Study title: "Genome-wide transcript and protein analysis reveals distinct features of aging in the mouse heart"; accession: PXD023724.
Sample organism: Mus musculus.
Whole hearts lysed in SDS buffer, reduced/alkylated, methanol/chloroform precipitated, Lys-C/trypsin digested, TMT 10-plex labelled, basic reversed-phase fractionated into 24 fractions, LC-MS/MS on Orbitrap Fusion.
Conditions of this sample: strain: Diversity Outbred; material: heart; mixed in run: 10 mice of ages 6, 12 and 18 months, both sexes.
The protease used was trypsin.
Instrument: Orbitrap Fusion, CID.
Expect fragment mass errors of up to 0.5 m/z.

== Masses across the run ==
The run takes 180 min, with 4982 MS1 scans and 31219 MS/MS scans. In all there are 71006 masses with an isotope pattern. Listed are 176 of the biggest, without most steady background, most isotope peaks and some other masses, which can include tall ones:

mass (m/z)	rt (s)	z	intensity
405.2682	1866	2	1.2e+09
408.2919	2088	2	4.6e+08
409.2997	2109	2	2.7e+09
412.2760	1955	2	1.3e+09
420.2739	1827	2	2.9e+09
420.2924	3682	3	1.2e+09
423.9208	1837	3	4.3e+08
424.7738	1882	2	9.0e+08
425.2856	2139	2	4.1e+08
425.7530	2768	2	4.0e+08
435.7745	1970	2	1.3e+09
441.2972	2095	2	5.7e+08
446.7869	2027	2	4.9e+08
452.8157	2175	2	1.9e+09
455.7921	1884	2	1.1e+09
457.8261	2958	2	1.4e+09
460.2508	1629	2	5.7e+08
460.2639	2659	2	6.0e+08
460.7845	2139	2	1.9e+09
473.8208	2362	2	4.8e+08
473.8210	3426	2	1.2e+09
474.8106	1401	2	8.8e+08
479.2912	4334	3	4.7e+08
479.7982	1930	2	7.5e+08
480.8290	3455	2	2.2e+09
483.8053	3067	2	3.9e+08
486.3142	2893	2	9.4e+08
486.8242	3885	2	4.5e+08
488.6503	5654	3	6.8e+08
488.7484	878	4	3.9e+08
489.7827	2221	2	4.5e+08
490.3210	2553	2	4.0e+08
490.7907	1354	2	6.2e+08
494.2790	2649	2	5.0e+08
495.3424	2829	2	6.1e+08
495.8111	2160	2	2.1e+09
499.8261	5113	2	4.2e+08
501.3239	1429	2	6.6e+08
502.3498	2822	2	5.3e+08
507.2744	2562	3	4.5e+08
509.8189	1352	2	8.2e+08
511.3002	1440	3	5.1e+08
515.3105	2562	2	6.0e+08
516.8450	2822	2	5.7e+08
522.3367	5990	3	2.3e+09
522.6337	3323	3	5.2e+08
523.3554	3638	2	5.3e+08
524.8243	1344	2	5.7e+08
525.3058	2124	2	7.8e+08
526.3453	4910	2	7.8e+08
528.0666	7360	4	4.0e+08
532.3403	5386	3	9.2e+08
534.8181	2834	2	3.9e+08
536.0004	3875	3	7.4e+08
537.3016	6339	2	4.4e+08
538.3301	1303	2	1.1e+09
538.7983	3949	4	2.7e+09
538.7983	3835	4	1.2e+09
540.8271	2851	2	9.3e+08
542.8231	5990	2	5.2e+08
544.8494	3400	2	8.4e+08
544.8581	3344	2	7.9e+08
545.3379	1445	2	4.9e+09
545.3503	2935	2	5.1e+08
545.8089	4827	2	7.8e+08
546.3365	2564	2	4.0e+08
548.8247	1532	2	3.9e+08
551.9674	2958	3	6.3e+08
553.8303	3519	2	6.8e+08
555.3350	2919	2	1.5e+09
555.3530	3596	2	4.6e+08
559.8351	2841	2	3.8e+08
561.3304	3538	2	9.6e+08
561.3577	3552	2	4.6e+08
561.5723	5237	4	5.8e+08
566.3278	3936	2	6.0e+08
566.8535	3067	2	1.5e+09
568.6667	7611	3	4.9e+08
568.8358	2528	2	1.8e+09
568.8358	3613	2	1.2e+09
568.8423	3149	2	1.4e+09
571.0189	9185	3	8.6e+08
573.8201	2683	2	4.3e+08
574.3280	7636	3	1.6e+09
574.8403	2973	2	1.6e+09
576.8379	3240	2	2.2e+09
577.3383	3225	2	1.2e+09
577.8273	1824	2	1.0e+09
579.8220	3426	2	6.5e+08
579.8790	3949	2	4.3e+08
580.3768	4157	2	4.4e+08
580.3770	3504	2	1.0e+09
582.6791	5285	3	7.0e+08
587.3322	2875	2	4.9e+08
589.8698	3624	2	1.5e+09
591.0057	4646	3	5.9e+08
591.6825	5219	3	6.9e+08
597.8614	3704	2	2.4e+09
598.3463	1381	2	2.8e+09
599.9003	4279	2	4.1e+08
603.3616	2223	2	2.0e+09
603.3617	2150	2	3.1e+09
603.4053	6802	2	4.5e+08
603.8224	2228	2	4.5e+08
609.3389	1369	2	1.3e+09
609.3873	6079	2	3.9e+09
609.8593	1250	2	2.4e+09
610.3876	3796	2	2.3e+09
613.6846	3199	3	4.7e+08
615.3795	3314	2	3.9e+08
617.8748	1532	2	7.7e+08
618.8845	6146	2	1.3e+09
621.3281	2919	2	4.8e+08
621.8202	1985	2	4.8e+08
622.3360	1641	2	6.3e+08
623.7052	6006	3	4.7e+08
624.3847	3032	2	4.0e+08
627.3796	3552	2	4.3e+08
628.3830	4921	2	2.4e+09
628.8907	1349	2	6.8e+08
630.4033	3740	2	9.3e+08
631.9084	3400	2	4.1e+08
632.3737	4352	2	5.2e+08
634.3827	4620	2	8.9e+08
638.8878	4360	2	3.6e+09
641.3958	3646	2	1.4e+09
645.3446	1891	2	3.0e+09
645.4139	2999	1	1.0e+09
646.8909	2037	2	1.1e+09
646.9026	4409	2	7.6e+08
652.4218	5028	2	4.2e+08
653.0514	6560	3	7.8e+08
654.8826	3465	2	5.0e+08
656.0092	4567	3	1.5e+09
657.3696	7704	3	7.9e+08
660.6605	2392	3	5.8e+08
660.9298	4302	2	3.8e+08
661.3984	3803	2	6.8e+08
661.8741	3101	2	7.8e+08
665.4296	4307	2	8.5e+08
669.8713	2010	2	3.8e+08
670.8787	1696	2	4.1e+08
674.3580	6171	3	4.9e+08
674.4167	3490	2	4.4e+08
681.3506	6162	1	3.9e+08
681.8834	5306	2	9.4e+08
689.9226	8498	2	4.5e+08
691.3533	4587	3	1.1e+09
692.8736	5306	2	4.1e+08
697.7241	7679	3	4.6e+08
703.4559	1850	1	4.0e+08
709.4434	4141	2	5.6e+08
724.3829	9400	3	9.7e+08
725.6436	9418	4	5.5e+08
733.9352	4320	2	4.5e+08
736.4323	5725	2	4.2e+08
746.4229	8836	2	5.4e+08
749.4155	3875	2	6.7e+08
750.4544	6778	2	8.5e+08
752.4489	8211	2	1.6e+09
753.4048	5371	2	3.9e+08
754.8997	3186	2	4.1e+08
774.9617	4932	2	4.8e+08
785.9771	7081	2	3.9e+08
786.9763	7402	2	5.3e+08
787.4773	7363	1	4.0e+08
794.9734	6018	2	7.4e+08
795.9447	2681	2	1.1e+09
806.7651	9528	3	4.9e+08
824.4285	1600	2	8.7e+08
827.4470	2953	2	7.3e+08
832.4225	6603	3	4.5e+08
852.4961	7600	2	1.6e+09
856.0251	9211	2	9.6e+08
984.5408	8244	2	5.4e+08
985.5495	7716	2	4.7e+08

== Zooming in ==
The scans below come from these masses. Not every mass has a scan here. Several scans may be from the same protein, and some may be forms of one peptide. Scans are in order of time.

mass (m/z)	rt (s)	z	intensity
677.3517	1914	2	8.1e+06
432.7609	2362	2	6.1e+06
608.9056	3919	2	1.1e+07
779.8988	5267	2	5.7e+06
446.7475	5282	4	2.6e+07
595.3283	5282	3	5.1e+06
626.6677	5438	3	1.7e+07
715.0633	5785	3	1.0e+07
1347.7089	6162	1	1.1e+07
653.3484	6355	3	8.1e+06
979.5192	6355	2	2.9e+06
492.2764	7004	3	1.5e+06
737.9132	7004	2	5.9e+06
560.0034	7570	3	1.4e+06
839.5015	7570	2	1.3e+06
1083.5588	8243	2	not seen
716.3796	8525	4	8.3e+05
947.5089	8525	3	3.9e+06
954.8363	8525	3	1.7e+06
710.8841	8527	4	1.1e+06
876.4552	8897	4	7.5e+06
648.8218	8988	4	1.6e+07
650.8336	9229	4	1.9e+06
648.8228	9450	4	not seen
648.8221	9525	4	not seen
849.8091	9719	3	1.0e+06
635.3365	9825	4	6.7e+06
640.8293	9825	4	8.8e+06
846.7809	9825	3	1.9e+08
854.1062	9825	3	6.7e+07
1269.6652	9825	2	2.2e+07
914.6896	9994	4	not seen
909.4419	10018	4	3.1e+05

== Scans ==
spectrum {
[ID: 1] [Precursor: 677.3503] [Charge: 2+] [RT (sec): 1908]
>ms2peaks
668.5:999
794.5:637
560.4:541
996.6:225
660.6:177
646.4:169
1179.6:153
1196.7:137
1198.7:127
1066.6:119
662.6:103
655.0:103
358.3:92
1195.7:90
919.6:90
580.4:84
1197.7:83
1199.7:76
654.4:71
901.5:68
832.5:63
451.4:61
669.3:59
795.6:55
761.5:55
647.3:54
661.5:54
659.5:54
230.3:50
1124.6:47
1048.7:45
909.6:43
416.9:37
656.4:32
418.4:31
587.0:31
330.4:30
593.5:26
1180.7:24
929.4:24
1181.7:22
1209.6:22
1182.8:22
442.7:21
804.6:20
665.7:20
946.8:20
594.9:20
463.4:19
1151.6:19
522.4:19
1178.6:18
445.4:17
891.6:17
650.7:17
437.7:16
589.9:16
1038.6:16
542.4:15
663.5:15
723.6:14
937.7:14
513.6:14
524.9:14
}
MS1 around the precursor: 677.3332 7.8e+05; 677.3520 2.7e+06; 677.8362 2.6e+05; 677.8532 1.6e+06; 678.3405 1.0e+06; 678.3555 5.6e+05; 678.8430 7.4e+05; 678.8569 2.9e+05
What it could be:
#1 [+229.1629]-QSDSNASFLR (prob. 0.99)
Assignments: a1 (330.4), b1 (358.3), y3-NH3 (418.4), b2 (445.4), y4 (522.4), b3-H2O (542.4), b3 (560.4), y5 (593.5), precursor-H2O^2 (668.5), b5 (761.5), y7 (794.5), y7 isotope (795.6), b6 (832.5), b7-H2O (901.5), y8 (909.6), b7 (919.6), y9 (996.6), b8-H2O (1048.7), b8 (1066.6), b9 (1179.6), b9 isotope (1180.7)

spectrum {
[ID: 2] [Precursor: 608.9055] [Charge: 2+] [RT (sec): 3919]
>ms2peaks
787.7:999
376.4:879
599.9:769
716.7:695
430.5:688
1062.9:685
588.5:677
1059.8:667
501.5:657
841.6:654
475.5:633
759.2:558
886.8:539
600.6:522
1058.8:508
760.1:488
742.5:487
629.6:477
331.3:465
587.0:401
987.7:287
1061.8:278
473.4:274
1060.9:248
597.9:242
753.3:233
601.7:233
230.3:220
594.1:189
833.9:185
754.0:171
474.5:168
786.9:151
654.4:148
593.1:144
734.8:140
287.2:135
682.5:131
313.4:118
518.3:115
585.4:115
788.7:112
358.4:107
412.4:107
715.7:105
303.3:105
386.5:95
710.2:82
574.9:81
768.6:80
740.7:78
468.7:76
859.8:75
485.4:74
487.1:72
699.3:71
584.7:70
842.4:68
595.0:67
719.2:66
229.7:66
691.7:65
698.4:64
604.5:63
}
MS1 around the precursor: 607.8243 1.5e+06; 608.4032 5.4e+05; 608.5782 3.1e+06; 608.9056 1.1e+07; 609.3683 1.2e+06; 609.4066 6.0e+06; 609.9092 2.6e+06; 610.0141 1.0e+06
What it could be:
#1 [+229.1629]-TVAQLVK[+229.1629] (prob. 0.99)
Assignments: a1 (303.3), b1 (331.3), y1-H2O (358.4), y1 (376.4), b2-H2O (412.4), b2 (430.5), a3 (473.4), y2 (475.5), b3 (501.5), y3 (588.5), precursor-H2O^2 (599.9), b4 (629.6), y4 (716.7), b5 (742.5), y5 (787.7), y5 isotope (788.7), b6 (841.6), y6 (886.8)

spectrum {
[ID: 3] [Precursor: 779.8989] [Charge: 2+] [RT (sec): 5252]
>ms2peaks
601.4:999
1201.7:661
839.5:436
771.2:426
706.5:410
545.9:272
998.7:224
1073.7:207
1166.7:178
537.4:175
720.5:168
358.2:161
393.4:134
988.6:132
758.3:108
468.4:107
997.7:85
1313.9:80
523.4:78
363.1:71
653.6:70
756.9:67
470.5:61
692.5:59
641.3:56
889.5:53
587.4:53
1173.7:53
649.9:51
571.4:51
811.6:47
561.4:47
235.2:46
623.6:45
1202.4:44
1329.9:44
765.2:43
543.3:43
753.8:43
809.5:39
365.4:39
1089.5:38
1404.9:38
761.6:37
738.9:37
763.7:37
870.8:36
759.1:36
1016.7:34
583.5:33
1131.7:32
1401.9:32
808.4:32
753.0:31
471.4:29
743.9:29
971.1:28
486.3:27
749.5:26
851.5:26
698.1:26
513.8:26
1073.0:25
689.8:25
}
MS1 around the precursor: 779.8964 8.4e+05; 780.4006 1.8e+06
What it could be:
#1 [+229.1629]-YPYWPHQPIE (prob. 0.99)
Assignments: y3 (358.2), a1 (365.4), b1 (393.4), y4-H2O (468.4), y4 (486.3), b6^2 (537.4), b7^2 (601.4), b3 (653.6), b9^2 (706.5), y6 (720.5), precursor-H2O^2 (771.2), a4 (811.6), b4 (839.5), y7-NH3 (889.5), b6 (1073.7), y9 (1166.7), a7 (1173.7), b7 (1201.7)

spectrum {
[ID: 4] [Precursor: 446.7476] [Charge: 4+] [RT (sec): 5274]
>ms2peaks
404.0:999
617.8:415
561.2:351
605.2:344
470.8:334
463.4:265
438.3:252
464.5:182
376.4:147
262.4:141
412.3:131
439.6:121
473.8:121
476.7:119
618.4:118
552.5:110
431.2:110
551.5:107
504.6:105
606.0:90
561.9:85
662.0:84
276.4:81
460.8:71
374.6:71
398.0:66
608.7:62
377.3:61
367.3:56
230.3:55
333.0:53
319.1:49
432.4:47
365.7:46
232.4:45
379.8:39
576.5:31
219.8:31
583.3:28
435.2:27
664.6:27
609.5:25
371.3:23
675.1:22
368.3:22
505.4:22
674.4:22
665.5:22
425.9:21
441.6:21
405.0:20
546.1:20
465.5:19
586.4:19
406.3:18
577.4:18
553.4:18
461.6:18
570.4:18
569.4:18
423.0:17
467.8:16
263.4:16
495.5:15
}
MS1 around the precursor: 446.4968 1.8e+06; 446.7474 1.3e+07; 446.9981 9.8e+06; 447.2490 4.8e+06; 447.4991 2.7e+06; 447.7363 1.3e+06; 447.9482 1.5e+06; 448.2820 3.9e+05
What it could be:
#1 [+229.1629]-HALIIYDDLSK[+229.1629], carrying a calcium ion in place of two protons (+37.947 Da) at an undetermined site (prob. 0.90)
Assignments: b3^2 (276.4), b1 (367.3), y1 (376.4), b2 (438.3), y2 (463.4), b6^2 (470.8), y6^2 (504.6), b3 (551.5), y7^2 (561.2), y3 (576.5), b8^2 (605.2), y8^2 (617.8), b4 (664.6)

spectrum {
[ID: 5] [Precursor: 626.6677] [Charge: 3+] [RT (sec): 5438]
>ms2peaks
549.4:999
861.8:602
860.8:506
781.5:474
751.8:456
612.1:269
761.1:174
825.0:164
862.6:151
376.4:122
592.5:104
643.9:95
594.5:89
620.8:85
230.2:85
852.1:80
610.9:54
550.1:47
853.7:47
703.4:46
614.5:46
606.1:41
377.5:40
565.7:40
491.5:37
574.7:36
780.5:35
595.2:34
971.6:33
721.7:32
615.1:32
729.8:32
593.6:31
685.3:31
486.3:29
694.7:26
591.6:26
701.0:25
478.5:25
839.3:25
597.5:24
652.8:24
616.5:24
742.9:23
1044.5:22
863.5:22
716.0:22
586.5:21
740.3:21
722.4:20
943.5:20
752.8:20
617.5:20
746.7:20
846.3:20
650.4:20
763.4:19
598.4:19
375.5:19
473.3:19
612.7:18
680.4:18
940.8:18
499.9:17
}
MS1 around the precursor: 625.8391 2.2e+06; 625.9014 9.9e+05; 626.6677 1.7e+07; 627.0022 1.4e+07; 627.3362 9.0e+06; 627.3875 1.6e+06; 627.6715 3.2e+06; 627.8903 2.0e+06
What it could be: unknown

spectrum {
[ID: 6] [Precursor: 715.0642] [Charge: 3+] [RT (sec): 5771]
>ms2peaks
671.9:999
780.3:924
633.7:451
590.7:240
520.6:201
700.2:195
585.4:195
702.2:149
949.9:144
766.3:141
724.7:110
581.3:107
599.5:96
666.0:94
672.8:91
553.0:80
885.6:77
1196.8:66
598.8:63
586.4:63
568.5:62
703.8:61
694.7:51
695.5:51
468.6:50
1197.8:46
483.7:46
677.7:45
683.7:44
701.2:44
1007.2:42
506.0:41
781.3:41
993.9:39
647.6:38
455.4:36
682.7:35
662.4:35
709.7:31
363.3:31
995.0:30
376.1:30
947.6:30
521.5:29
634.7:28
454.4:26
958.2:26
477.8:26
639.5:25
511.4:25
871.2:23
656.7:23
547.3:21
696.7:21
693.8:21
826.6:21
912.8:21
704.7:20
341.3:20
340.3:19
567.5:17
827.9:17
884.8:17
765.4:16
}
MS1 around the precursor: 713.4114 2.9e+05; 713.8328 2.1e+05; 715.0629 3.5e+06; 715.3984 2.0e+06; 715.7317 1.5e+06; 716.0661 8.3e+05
What it could be:
#1 [+229.1629]-K[+229.1629]YPYWPHQPIENL (prob. 0.90)
Assignments: b8^3 (520.6), y5 (585.4), y5 isotope (586.4), b10^3 (590.7), b11^3 (633.7), b6^2 (647.6), b12^3 (671.9), b8^2 (780.3), y8 (947.6), b11^2 (949.9), b5 (1196.8), b5 isotope (1197.8)

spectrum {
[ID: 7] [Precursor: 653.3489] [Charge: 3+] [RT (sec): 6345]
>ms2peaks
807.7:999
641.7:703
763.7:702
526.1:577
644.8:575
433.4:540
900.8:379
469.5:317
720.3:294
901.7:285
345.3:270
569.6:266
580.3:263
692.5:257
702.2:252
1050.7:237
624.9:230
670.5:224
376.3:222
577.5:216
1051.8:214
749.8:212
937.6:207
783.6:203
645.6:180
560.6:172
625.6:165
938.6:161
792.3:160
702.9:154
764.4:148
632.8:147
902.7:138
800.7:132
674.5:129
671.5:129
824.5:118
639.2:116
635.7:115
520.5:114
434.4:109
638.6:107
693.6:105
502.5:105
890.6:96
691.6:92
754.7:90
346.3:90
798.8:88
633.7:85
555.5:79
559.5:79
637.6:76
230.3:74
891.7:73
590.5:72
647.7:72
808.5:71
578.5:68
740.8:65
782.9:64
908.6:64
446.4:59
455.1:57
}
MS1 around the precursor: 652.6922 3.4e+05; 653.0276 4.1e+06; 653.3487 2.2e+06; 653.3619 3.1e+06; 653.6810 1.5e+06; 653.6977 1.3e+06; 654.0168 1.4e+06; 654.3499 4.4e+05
What it could be:
#1 [+229.1629]-C[+57.0215]TVSFLLSEDGSGK[+229.1629] (prob. 0.99)
Assignments: y1 (376.3), y2 (433.4), y2 isotope (434.4), y7^2 (455.1), b6^2 (469.5), y3 (520.5), b7^2 (526.1), b8-H2O^2 (560.6), b8^2 (569.6), y4 (577.5), y4 isotope (578.5), b3 (590.5), b9-H2O^2 (624.9), y10^2 (641.7), precursor-H2O^3 (647.7), y5-H2O (674.5), b10^2 (691.6), y5 (692.5), y5 isotope (693.6), b11^2 (720.3), b12-H2O^2 (754.7), b12^2 (763.7), b13-H2O^2 (782.9), b13^2 (792.3), b5 (824.5), y7-H2O (890.6), y7 (908.6), b6 (937.6), b7 (1050.7)

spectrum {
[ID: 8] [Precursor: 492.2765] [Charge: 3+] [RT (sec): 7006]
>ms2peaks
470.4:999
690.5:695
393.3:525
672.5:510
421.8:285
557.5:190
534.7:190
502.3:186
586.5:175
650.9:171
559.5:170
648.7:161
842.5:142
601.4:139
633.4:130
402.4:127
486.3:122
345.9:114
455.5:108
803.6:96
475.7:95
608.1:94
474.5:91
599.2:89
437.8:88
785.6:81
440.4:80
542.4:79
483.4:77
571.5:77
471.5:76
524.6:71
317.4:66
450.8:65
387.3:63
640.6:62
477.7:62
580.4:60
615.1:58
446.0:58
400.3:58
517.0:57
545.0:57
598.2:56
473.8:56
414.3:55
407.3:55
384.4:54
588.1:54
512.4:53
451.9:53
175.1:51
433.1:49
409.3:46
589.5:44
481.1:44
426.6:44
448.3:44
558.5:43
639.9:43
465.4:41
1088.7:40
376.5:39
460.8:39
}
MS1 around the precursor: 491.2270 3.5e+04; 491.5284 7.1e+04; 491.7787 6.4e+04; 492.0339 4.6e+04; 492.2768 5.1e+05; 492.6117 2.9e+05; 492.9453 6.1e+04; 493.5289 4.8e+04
What it could be:
#1 [+229.1629]-EEALLGMDLVR (prob. 0.99)
Assignments: y1 (175.1), y5^2 (317.4), y6^2 (345.9), b5-H2O^2 (384.4), y3 (387.3), b5^2 (393.3), y7^2 (402.4), b6^2 (421.8), b2-H2O (470.4), b2-H2O isotope (471.5), y4 (502.3), b8^2 (545.0), b9^2 (601.4), y5 (633.4), b10^2 (650.9), b4 (672.5), y6 (690.5), b5 (785.6), y7 (803.6), b6 (842.5), b8 (1088.7)

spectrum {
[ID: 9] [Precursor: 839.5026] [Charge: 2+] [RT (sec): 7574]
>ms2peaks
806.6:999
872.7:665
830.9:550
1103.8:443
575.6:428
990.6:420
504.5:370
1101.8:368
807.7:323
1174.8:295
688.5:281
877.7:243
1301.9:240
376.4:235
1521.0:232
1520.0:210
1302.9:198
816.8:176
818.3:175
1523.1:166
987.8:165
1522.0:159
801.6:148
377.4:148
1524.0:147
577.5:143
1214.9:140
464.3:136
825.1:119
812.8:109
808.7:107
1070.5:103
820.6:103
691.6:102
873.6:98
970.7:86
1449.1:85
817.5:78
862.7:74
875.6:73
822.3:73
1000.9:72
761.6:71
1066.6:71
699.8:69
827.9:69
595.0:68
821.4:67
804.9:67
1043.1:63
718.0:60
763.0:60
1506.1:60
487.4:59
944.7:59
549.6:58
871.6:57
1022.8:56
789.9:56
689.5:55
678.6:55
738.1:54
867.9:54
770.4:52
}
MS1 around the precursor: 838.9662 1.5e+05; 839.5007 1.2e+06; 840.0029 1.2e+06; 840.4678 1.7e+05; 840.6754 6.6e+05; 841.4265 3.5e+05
What it could be:
#1 [+229.1629]-FSLNDALLAQK[+229.1629] (prob. 0.99)
Assignments: y1 (376.4), b1 (377.4), b2 (464.3), y2-NH3 (487.4), y2 (504.5), a3 (549.6), y3 (575.6), b3 (577.5), y4 (688.5), y4 isotope (689.5), b4 (691.6), y5 (801.6), b5 (806.6), b5 isotope (807.7), precursor-H2O^2 (830.9), y6 (872.7), y6 isotope (873.6), b6 (877.7), y7-NH3 (970.7), y7 (987.8), b7 (990.6), y8 (1101.8), b8 (1103.8), b9 (1174.8), y9 (1214.9), y10 (1301.9), b10 (1302.9)

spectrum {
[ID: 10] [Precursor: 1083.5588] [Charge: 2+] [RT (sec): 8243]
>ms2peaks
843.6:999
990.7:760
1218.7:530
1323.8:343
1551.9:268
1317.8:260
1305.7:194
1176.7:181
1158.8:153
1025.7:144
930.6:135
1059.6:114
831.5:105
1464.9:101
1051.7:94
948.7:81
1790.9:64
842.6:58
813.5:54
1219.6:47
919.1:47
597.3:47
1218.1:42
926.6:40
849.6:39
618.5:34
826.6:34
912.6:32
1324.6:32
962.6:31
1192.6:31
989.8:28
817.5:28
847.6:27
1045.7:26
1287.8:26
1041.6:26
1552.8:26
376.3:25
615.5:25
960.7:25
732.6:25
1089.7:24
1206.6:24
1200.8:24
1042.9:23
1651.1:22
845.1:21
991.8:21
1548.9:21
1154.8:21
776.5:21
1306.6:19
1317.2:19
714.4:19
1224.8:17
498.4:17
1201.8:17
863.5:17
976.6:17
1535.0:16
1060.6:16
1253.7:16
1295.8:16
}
What it could be:
#1 TIDWVSFVEVM[+15.9949]PQNQK[+229.1629] (prob. 0.99)
Assignments: y1 (376.3), b4-H2O (498.4), b5-H2O (597.3), b5 (615.5), y3 (618.5), y11^2 (776.5), y5-NH3 (826.6), b7-H2O (831.5), y5 (843.6), b7 (849.6), y13^2 (919.1), b8-H2O (930.6), b8 (948.7), y6 (990.7), y6 isotope (991.8), b9-H2O (1059.6), y7 (1089.7), b10-H2O (1158.8), b10 (1176.7), y8-H2O (1200.8), y8 (1218.7), y8 isotope (1219.6), b11-H2O (1305.7), b11-H2O isotope (1306.6), y9 (1317.8), b11 (1323.8), b11 isotope (1324.6), y10 (1464.9), b13 (1548.9), y11 (1551.9), y11 isotope (1552.8), y12 (1651.1), b15 (1790.9)

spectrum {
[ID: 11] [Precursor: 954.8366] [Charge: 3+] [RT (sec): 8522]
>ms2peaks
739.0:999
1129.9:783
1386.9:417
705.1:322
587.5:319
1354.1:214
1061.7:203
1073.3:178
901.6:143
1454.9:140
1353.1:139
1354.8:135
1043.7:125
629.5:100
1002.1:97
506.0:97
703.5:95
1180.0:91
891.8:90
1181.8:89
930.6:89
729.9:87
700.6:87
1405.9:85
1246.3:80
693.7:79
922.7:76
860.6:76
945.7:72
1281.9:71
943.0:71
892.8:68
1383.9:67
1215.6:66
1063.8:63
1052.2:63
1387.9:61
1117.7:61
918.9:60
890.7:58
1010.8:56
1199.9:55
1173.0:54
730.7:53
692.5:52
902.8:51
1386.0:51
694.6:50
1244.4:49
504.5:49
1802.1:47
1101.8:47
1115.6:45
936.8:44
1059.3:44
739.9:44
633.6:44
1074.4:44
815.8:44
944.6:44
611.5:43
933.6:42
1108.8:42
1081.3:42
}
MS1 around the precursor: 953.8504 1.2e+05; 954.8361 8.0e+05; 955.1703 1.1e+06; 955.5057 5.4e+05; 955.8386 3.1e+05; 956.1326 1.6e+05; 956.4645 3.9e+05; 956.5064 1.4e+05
What it could be:
#1 [+229.1629]-AAEQMSTLPIDAPSPLENLEQK[+229.1629] with a sodium ion in place of a proton (+21.982 Da); the site is not settled (prob. 0.90)
Assignments: y2 (504.5), b4 (629.5), y3 (633.6), y10^2 (703.5), y11^2 (739.0), y5 (860.6), y14^2 (901.6), b7-H2O (930.6), b17^2 (1002.1), y17^2 (1052.2), b18^2 (1059.3), b8 (1061.7), y18-H2O^2 (1108.8), y18^2 (1117.7), b20^2 (1180.0), y19^2 (1181.8), b21^2 (1244.4), y20^2 (1246.3), y21^2 (1281.9), b11 (1386.9), y10 (1405.9), y14 (1802.1)

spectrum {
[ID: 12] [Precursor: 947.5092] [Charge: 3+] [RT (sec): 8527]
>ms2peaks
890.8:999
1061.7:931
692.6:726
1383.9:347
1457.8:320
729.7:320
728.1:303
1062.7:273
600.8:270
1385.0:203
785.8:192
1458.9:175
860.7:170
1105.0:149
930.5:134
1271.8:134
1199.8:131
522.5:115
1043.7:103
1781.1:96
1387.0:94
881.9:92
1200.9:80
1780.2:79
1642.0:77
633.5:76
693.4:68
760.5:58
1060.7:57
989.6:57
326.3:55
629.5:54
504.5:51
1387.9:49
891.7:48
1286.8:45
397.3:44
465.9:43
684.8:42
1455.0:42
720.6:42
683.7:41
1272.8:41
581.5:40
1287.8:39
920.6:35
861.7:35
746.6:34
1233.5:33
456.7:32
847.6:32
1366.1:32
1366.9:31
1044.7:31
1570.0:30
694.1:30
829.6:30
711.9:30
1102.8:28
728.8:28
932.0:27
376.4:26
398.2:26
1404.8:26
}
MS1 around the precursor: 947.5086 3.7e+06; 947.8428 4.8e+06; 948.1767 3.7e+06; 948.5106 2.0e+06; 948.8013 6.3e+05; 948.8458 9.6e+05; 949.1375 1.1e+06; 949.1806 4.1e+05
Relative to scan 11, this peptide measures about 21.98 Da lighter. The peaks in common include that scan's b4, b8, b11, y2, y3 and y5. Shifted by that mass, divided by the ion's charge: that scan's y10 to 1383.9, y10^2 to 692.6, y11^2 to 728.1, y14 to 1780.2, y14^2 to 890.8.
What it could be:
#1 [+229.1629]-AAEQMSTLPIDAPSPLENLEQK[+229.1629] (prob. 0.99)
Assignments: y1 (376.4), y2 (504.5), y8^2 (600.8), b4 (629.5), y3 (633.5), y10^2 (692.6), b11^2 (694.1), b12-H2O^2 (720.6), y11^2 (728.1), b12^2 (729.7), y4 (746.6), b5 (760.5), y12^2 (785.8), b6-H2O (829.6), b6 (847.6), y5 (860.7), y5 isotope (861.7), y14-H2O^2 (881.9), y14^2 (890.8), a7 (920.6), b7-H2O (930.5), y6 (989.6), b8-H2O (1043.7), b8 (1061.7), b8 isotope (1062.7), y7 (1102.8), b19^2 (1105.0), y8 (1199.8), y8 isotope (1200.9), b10 (1271.8), b10 isotope (1272.8), y9 (1286.8), y9 isotope (1287.8), y10 (1383.9), y10 isotope (1385.0), b11 (1387.0), b11 isotope (1387.9), y11 (1455.0), b12 (1457.8), b12 isotope (1458.9), y12 (1570.0), b14 (1642.0), y14 (1780.2), y14 isotope (1781.1)

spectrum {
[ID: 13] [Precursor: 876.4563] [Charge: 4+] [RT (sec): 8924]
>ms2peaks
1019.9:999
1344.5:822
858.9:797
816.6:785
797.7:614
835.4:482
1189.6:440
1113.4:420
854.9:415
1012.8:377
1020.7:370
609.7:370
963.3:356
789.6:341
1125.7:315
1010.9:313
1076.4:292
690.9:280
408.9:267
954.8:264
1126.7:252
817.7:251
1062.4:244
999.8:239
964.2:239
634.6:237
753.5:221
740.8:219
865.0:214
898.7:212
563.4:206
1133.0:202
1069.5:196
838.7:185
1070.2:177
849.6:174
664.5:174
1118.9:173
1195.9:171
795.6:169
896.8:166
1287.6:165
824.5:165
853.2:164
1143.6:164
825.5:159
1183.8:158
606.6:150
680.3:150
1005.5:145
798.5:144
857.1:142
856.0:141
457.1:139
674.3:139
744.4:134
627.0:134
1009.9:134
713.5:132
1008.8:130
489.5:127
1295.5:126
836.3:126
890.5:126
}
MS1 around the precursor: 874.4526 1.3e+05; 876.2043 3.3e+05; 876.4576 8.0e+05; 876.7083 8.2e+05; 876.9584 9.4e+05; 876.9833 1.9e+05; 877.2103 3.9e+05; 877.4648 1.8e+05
What it could be:
#1 [+229.1629]-NADLHSGTELIVDNSMAPASDLALPLETK[+229.1629] with a sodium ion in place of a proton (+21.982 Da) (unlocalised) (prob. 0.40)
Assignments: y5^2 (408.9), b10^2 (634.6), b11^2 (690.9), y12^2 (753.5), y5 (816.6), y5 isotope (817.7), b14^2 or y14^2 (854.9), b15^2 (898.7), b17^2 (999.8), y17^2 (1012.8), y18^2 (1062.4), y19^2 (1118.9), b21^2 (1195.9), b23^2 (1287.6), b24^2 (1344.5)

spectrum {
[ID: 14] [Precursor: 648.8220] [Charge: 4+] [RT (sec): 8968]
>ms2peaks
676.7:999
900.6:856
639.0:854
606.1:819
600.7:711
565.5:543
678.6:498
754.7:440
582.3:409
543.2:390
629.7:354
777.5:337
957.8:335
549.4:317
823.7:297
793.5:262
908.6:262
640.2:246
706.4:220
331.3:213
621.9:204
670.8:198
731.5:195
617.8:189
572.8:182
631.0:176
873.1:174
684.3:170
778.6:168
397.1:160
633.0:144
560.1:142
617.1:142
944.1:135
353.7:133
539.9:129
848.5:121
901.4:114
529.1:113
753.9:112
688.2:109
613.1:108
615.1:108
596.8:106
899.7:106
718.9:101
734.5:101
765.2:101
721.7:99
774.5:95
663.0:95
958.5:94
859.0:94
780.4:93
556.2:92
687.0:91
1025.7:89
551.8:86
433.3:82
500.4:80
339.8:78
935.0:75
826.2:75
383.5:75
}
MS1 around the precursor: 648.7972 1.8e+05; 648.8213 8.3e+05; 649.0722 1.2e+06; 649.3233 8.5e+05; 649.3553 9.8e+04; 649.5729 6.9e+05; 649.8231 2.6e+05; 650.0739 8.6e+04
What it could be:
#1 [+229.1629]-QGQYSPM[+15.9949]AIEEQVAVIYAGVR and a calcium ion in place of two protons (+37.947 Da), position not fixed by the fragments (prob. 0.85)
#2 [+229.1629]-QGQYSP[+15.9949]MAIEEQVAVIYAGVR plus a calcium ion in place of two protons (+37.947 Da), site not determined (prob. 0.05)
The peaks do not settle the modification site.
Assignments (best match): y3 (331.3), y6^2 (339.8), b3 (543.2), y5 (565.5), y11^2 (621.9), y6 (678.6), b4 (706.4), y7 (777.5), b5 (793.5), b12^2 (823.7), y8 (848.5), b13^2 (873.1), b14-H2O^2 (899.7), y16^2 (900.6), b14^2 (908.6), y17-H2O^2 (935.0), y17^2 (944.1), b15^2 (957.8), y18^2 (1025.7)

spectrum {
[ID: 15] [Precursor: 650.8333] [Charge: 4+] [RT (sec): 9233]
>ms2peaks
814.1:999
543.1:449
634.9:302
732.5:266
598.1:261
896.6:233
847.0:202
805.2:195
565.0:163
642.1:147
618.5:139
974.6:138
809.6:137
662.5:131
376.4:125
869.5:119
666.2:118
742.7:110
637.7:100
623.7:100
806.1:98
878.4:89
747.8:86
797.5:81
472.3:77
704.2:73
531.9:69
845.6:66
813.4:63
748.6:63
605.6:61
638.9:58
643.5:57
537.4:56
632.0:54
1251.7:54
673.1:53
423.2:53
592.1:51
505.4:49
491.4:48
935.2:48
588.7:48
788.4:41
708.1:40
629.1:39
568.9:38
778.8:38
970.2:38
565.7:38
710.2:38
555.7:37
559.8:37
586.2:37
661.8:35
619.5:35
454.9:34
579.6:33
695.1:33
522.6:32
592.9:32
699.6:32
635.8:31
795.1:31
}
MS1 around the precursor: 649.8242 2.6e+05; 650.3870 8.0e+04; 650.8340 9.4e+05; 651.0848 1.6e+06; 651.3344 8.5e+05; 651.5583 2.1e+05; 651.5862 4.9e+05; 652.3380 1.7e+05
What it could be:
#1 [+229.1629]-GMSLNLEPDNVGVVVFGNDK[+229.1629] with a calcium ion in place of two protons (+37.947 Da) (unlocalised) (prob. 0.90)
Assignments: y1 (376.4), y6^2 (454.9), y2 (491.4), b3 (505.4), y3 (605.6), b4 (618.5), b4 isotope (619.5), y10^2 (632.0), y4 (662.5), b5 (732.5), b12^2 (747.8), b13-H2O^2 (788.4), b13^2 (797.5), y13-H2O^2 (805.2), y5 (809.6), y13^2 (814.1), b6 (845.6), b14^2 (847.0), y14-H2O^2 (869.5), y14^2 (878.4), b15^2 (896.6), y15^2 (935.2), b16^2 (970.2), b7 (974.6)

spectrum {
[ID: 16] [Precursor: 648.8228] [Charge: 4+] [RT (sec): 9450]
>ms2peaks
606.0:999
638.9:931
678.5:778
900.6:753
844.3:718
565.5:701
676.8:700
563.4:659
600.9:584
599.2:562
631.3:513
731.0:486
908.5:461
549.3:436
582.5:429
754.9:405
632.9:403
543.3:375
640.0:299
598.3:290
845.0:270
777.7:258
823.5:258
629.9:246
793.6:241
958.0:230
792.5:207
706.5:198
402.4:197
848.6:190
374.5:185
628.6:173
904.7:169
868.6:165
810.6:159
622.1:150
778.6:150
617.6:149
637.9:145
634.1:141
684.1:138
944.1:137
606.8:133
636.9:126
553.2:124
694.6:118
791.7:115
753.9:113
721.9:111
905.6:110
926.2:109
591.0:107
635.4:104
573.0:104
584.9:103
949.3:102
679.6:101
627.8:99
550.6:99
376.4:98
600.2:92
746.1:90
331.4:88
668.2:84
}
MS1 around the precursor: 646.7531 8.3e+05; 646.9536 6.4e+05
The same precursor as scan 14, but 8 min later. A modification may sit on another residue here, which would move the fragments between the two sites. The peaks in common include that scan's b15^2, y3, y5, y6, y7, y8, y16^2 and y17^2.
What it could be:
#1 [+229.1629]-QGQYSPM[+15.9949]AIEEQVAVIYAGVR plus a calcium ion in place of two protons (+37.947 Da), site not determined (prob. 0.85)
Assignments: y3 (331.4), y4 (402.4), b3 (543.3), y5 (565.5), y6 (678.5), y6 isotope (679.6), b4 (706.5), y7 (777.7), b5 (793.6), b12^2 (823.5), y8 (848.6), y16^2 (900.6), b14^2 (908.5), y17^2 (944.1), b15^2 (958.0)

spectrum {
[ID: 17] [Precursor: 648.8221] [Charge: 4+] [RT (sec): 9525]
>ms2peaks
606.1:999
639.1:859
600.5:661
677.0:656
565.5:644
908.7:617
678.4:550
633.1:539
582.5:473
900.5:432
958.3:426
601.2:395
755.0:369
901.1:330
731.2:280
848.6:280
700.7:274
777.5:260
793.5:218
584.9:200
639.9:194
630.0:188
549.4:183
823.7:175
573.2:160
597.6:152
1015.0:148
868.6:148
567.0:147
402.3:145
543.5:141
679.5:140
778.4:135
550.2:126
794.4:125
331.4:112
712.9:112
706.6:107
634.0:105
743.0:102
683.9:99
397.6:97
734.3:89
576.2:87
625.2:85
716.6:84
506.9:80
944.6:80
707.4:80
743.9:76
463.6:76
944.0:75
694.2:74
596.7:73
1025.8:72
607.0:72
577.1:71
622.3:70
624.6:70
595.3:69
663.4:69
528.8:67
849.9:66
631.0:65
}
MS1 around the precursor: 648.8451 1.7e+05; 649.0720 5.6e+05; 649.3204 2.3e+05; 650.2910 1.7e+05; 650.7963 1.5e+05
Same precursor as scan 14, but 9 min later. A modification may sit on another residue here, which would move the fragments between the two sites. The peaks in common include scan 14's y3, y5, y6, y7, y8, y16^2, y17^2 and y18^2.
What it could be:
#1 [+229.1629]-QGQYSPM[+15.9949]AIEEQVAVIYAGVR + a calcium ion in place of two protons (+37.947 Da) (site open) (prob. 0.85)
Assignments: y3 (331.4), y4 (402.3), b3 (543.5), y5 (565.5), y6 (678.4), y6 isotope (679.5), b4 (706.6), y13^2 (743.0), y7 (777.5), b5 (793.5), b5 isotope (794.4), b12^2 (823.7), y8 (848.6), y16^2 (900.5), b14^2 (908.7), y17^2 (944.0), b15^2 (958.3), y18^2 (1025.8)

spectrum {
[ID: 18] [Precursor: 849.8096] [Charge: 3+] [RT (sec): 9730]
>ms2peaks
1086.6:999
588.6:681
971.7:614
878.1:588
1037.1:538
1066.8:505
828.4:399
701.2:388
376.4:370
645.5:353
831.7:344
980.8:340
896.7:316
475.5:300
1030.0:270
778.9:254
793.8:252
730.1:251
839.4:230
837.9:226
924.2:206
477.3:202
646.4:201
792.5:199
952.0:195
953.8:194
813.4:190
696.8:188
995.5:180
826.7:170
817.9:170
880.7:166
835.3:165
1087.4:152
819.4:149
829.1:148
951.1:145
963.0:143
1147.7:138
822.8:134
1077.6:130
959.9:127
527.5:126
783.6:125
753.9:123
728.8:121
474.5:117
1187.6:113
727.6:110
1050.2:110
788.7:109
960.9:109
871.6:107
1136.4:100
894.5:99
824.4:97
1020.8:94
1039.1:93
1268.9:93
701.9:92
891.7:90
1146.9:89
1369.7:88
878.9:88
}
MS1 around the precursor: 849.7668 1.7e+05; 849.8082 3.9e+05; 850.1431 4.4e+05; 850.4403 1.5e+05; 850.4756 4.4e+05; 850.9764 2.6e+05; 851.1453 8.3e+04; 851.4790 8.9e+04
What it could be:
#1 [+229.1629]-AILQQLGLN[+0.9840]STC[+57.0215]DDSILVK[+229.1629] (prob. 0.95)
Assignments: y1 (376.4), y2 (475.5), b3 (527.5), y3 (588.6), b5 (783.6), y5 (788.7), y13^2 (826.7), b14-H2O^2 (871.6), b14^2 (880.7), b6 (896.7), b15^2 (924.2), b7 (953.8), b16-H2O^2 (971.7), b16^2 (980.8), b17^2 (1037.1), b8 (1066.8), b18^2 (1086.6), b10 (1268.9)

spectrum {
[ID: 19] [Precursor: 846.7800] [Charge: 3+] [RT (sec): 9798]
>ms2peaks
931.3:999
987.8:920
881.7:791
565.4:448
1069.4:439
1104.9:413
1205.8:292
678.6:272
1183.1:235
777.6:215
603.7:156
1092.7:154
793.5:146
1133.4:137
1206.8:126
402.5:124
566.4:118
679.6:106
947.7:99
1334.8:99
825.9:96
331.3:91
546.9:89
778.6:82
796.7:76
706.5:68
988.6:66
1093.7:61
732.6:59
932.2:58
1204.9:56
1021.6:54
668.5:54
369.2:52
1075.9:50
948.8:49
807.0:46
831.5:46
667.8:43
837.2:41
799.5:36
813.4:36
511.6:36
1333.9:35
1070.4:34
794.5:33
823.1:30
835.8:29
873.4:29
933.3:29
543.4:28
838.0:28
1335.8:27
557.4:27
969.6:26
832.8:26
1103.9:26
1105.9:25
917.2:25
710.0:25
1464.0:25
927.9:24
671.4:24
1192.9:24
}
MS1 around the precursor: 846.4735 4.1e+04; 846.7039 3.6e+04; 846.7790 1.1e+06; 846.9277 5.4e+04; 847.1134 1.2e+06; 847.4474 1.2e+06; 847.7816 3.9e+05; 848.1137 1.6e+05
Compared with scan 14, this peptide measures about 53.94 Da lighter. The peaks in common include scan 14's b3, b4, b5, y3, y5, y6 and y7. Shifted by that mass, divided by the ion's charge: scan 14's b12^2 to 796.7, b14^2 to 881.7, b15^2 to 931.3, y17^2 to 917.2.
What it could be:
#1 [+229.1629]-QGQYSPMAIEEQVAVIYAGVR (prob. 0.99)
Assignments: y3 (331.3), y4 (402.5), b3 (543.4), b8^2 (546.9), y5 (565.4), y5 isotope (566.4), y6 (678.6), y6 isotope (679.6), b4 (706.5), b11^2 (732.6), y7 (777.6), y7 isotope (778.6), b5 (793.5), b5 isotope (794.5), b12^2 (796.7), y8-NH3 (831.5), b13-H2O^2 (837.2), b14^2 (881.7), y17^2 (917.2), b15^2 (931.3), y9 (947.7), y9 isotope (948.8), b16^2 (987.8), b7 (1021.6), b17^2 (1069.4), y10 (1075.9), b8 (1092.7), b8 isotope (1093.7), b18^2 (1104.9), b19^2 (1133.4), b20^2 (1183.1), y11 (1204.9), b9 (1205.8), b9 isotope (1206.8), y12 (1333.9), b10 (1334.8), b10 isotope (1335.8)

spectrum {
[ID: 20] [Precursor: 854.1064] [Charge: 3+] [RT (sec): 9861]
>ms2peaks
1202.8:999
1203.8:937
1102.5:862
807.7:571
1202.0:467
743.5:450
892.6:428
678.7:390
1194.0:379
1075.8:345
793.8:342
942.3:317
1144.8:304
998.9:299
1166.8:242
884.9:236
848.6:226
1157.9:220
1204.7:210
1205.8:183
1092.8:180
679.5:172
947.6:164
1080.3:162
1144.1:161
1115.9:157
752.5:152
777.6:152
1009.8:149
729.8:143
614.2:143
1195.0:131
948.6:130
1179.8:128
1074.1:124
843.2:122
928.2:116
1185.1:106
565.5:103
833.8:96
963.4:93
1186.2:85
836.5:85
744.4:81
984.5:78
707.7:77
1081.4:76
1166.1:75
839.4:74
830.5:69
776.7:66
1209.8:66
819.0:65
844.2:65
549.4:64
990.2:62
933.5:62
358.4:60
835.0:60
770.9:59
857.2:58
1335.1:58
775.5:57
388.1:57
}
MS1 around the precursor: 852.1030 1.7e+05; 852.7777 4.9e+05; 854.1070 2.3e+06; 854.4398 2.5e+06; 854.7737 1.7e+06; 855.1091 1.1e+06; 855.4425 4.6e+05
Relative to scan 19, the neutral mass is about 21.98 Da heavier. Recurring here: scan 19's b5, b8, b10, y5, y7, y9 and y10. Shifted by that mass, divided by the ion's charge: scan 19's b11^2 to 743.5, b12^2 to 807.7, b14^2 to 892.6, b15^2 to 942.3, b16^2 to 998.9.
What it could be:
#1 [+229.1629]-QGQYSPMAIEEQVAVIYAGVR with a sodium ion in place of a proton (+21.982 Da) (unlocalised) (prob. 0.90)
Assignments: b1 (358.4), y5 (565.5), y11^2 (614.2), y6 or y12^2 (678.7), b11^2 (743.5), y14^2 (770.9), b5-H2O (775.5), y7 (777.6), b5 (793.8), b12^2 (807.7), y8-H2O (830.5), b13^2 (857.2), y16^2 (884.9), b14^2 (892.6), y17^2 (928.2), b15^2 (942.3), y9 (947.6), b16^2 (998.9), y18^2 (1009.8), y10 (1075.8), b17^2 (1080.3), b8 (1092.8), y20^2 (1102.5), b18^2 (1115.9), b19^2 (1144.1), b20^2 (1194.0), y11-NH3 (1209.8), b10 (1335.1)

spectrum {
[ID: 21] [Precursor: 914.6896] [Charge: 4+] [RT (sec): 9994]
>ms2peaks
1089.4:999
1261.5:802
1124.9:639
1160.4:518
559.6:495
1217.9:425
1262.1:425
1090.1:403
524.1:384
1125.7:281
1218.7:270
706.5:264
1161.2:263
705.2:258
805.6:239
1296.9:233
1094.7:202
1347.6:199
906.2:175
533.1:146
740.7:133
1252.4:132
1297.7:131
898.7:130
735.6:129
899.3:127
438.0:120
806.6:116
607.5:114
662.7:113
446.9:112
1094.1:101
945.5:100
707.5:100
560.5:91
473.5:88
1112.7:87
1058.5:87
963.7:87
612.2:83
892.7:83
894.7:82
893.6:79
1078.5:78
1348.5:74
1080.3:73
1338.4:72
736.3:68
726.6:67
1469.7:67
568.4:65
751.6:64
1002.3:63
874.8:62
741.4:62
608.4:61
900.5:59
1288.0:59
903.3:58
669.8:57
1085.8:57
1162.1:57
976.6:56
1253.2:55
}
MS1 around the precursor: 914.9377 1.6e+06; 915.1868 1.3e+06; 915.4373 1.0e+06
What it could be: unidentified

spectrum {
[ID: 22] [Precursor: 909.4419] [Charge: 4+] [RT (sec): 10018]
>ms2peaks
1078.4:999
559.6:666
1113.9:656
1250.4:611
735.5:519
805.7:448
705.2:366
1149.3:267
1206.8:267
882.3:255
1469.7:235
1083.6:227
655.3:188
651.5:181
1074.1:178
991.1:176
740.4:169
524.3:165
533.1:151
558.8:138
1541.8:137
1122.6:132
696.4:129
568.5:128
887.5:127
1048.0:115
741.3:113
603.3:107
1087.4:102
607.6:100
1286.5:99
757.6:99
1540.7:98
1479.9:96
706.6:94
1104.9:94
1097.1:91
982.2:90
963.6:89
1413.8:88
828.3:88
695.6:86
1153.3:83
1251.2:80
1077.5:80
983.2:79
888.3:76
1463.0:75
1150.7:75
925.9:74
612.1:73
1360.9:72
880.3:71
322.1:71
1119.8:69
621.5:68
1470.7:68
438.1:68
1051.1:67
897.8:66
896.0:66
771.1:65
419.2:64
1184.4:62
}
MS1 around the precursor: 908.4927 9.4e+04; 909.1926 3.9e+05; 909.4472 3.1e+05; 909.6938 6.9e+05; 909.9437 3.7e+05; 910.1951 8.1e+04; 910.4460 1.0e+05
What it could be:
#1 [+229.1629]-YTIVVSATASDAAPLQYLAPYSGC[+57.0215]SM[+15.9949]GEYFR via the M+1 peak (prob. 0.75)
#2 [+229.1629]-YTIVVSATASDAAPLQ[+0.9840]YLAPYSGC[+57.0215]SM[+15.9949]GEYFR (prob. 0.10)
The extra dalton could be deamidation or an isotope peak.
Assignments (best match): y2 (322.1), b8^2 or y8^2 (533.1), b9^2 (568.5), b3 (607.6), b10^2 (612.1), b12^2 (705.2), b4 (706.6), y12^2 (735.5), y13^2 (771.1), b5 (805.7), y7-H2O (887.5), y7-H2O isotope (888.3), b7 (963.6), b17-H2O^2 (982.2), b17^2 (991.1), b18^2 (1048.0), b19-H2O^2 (1074.1), y18^2 (1078.4), y19^2 (1113.9), y9 (1122.6), y20^2 (1149.3), y21^2 (1206.8), y22^2 (1250.4), y12 (1469.7), y12 isotope (1470.7), b13 (1479.9), y13 (1540.7)

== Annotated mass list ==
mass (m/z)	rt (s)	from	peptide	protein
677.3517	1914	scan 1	[+229.1629]-QSDSNASFLR	a variant or close relative of Ank2
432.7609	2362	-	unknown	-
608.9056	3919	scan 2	[+229.1629]-TVAQLVK[+229.1629]	Atp5f1a
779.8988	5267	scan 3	[+229.1629]-YPYWPHQPIE	Atp5pd
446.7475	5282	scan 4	[+229.1629]-HALIIYDDLSK[+229.1629] with a calcium ion in place of two protons (+37.947 Da) (unlocalised)	Atp5f1a
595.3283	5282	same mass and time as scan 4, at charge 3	[+229.1629]-HALIIYDDLSK[+229.1629] with a calcium ion in place of two protons (+37.947 Da); the site is not settled	Atp5f1a
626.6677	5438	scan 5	unknown	-
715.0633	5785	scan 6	[+229.1629]-K[+229.1629]YPYWPHQPIENL	Atp5pd
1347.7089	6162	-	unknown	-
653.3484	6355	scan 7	[+229.1629]-C[+57.0215]TVSFLLSEDGSGK[+229.1629]	Hk1
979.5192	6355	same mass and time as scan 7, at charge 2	[+229.1629]-C[+57.0215]TVSFLLSEDGSGK[+229.1629]	Hk1
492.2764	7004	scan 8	[+229.1629]-EEALLGMDLVR	Scrn3
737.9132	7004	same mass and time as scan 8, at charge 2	[+229.1629]-EEALLGMDLVR	Scrn3
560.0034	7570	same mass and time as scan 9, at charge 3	[+229.1629]-FSLNDALLAQK[+229.1629]	Ifi47
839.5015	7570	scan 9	[+229.1629]-FSLNDALLAQK[+229.1629]	Ifi47
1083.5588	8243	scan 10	TIDWVSFVEVM[+15.9949]PQNQK[+229.1629]	Atp5pd
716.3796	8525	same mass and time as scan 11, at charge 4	[+229.1629]-AAEQMSTLPIDAPSPLENLEQK[+229.1629], carrying a sodium ion in place of a proton (+21.982 Da) at an undetermined site	Map4
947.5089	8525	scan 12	[+229.1629]-AAEQMSTLPIDAPSPLENLEQK[+229.1629]	Map4
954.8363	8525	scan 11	[+229.1629]-AAEQMSTLPIDAPSPLENLEQK[+229.1629] plus a sodium ion in place of a proton (+21.982 Da), site not determined	Map4
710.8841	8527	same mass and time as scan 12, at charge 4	[+229.1629]-AAEQMSTLPIDAPSPLENLEQK[+229.1629]	Map4
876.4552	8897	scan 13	[+229.1629]-NADLHSGTELIVDNSMAPASDLALPLETK[+229.1629] + a sodium ion in place of a proton (+21.982 Da) (site open) (only a guess)	Map4, if the peptide is right
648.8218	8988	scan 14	[+229.1629]-QGQYSPM[+15.9949]AIEEQVAVIYAGVR with a calcium ion in place of two protons (+37.947 Da); the site is not settled (site uncertain)	Atp5f1a
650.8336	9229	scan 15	[+229.1629]-GMSLNLEPDNVGVVVFGNDK[+229.1629] + a calcium ion in place of two protons (+37.947 Da) (site open)	Atp5f1a
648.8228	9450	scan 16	[+229.1629]-QGQYSPM[+15.9949]AIEEQVAVIYAGVR with a calcium ion in place of two protons (+37.947 Da) (unlocalised)	Atp5f1a
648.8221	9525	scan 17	[+229.1629]-QGQYSPM[+15.9949]AIEEQVAVIYAGVR with a calcium ion in place of two protons (+37.947 Da); the site is not settled	Atp5f1a
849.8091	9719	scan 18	[+229.1629]-AILQQLGLN[+0.9840]STC[+57.0215]DDSILVK[+229.1629]	Hk1
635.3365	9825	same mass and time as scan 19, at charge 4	[+229.1629]-QGQYSPMAIEEQVAVIYAGVR	Atp5f1a
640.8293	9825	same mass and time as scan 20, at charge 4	[+229.1629]-QGQYSPMAIEEQVAVIYAGVR with a sodium ion in place of a proton (+21.982 Da) (unlocalised)	Atp5f1a
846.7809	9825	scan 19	[+229.1629]-QGQYSPMAIEEQVAVIYAGVR	Atp5f1a
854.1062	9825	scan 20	[+229.1629]-QGQYSPMAIEEQVAVIYAGVR and a sodium ion in place of a proton (+21.982 Da), position not fixed by the fragments	Atp5f1a
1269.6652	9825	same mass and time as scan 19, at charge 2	[+229.1629]-QGQYSPMAIEEQVAVIYAGVR	Atp5f1a
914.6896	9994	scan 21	unknown	-
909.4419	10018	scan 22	[+229.1629]-YTIVVSATASDAAPLQYLAPYSGC[+57.0215]SM[+15.9949]GEYFR via the M+1 peak (uncertain)	Atp5f1a

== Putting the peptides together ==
- Scans 2, 4, 14, 15, 16, 17, 19, 20 and 22: 5 peptides of ATP synthase F(1) complex subunit alpha, mitochondrial (Atp5f1a, Q03265). These scans cover residues 104-123, 255-261, 271-301, 306-316 and 473-493 of its 553 residues.
- Scans 3, 6 and 10: 3 peptides of ATP synthase peripheral stalk subunit d, mitochondrial (Atp5pd, Q9DCX2). These scans cover residues 10-25 and 149-161 of its 161 residues.
- Scans 7 and 18: 2 peptides of Hexokinase-1 (Hk1, P17710). These scans cover residues 858-876 and 942-955 of its 974 residues.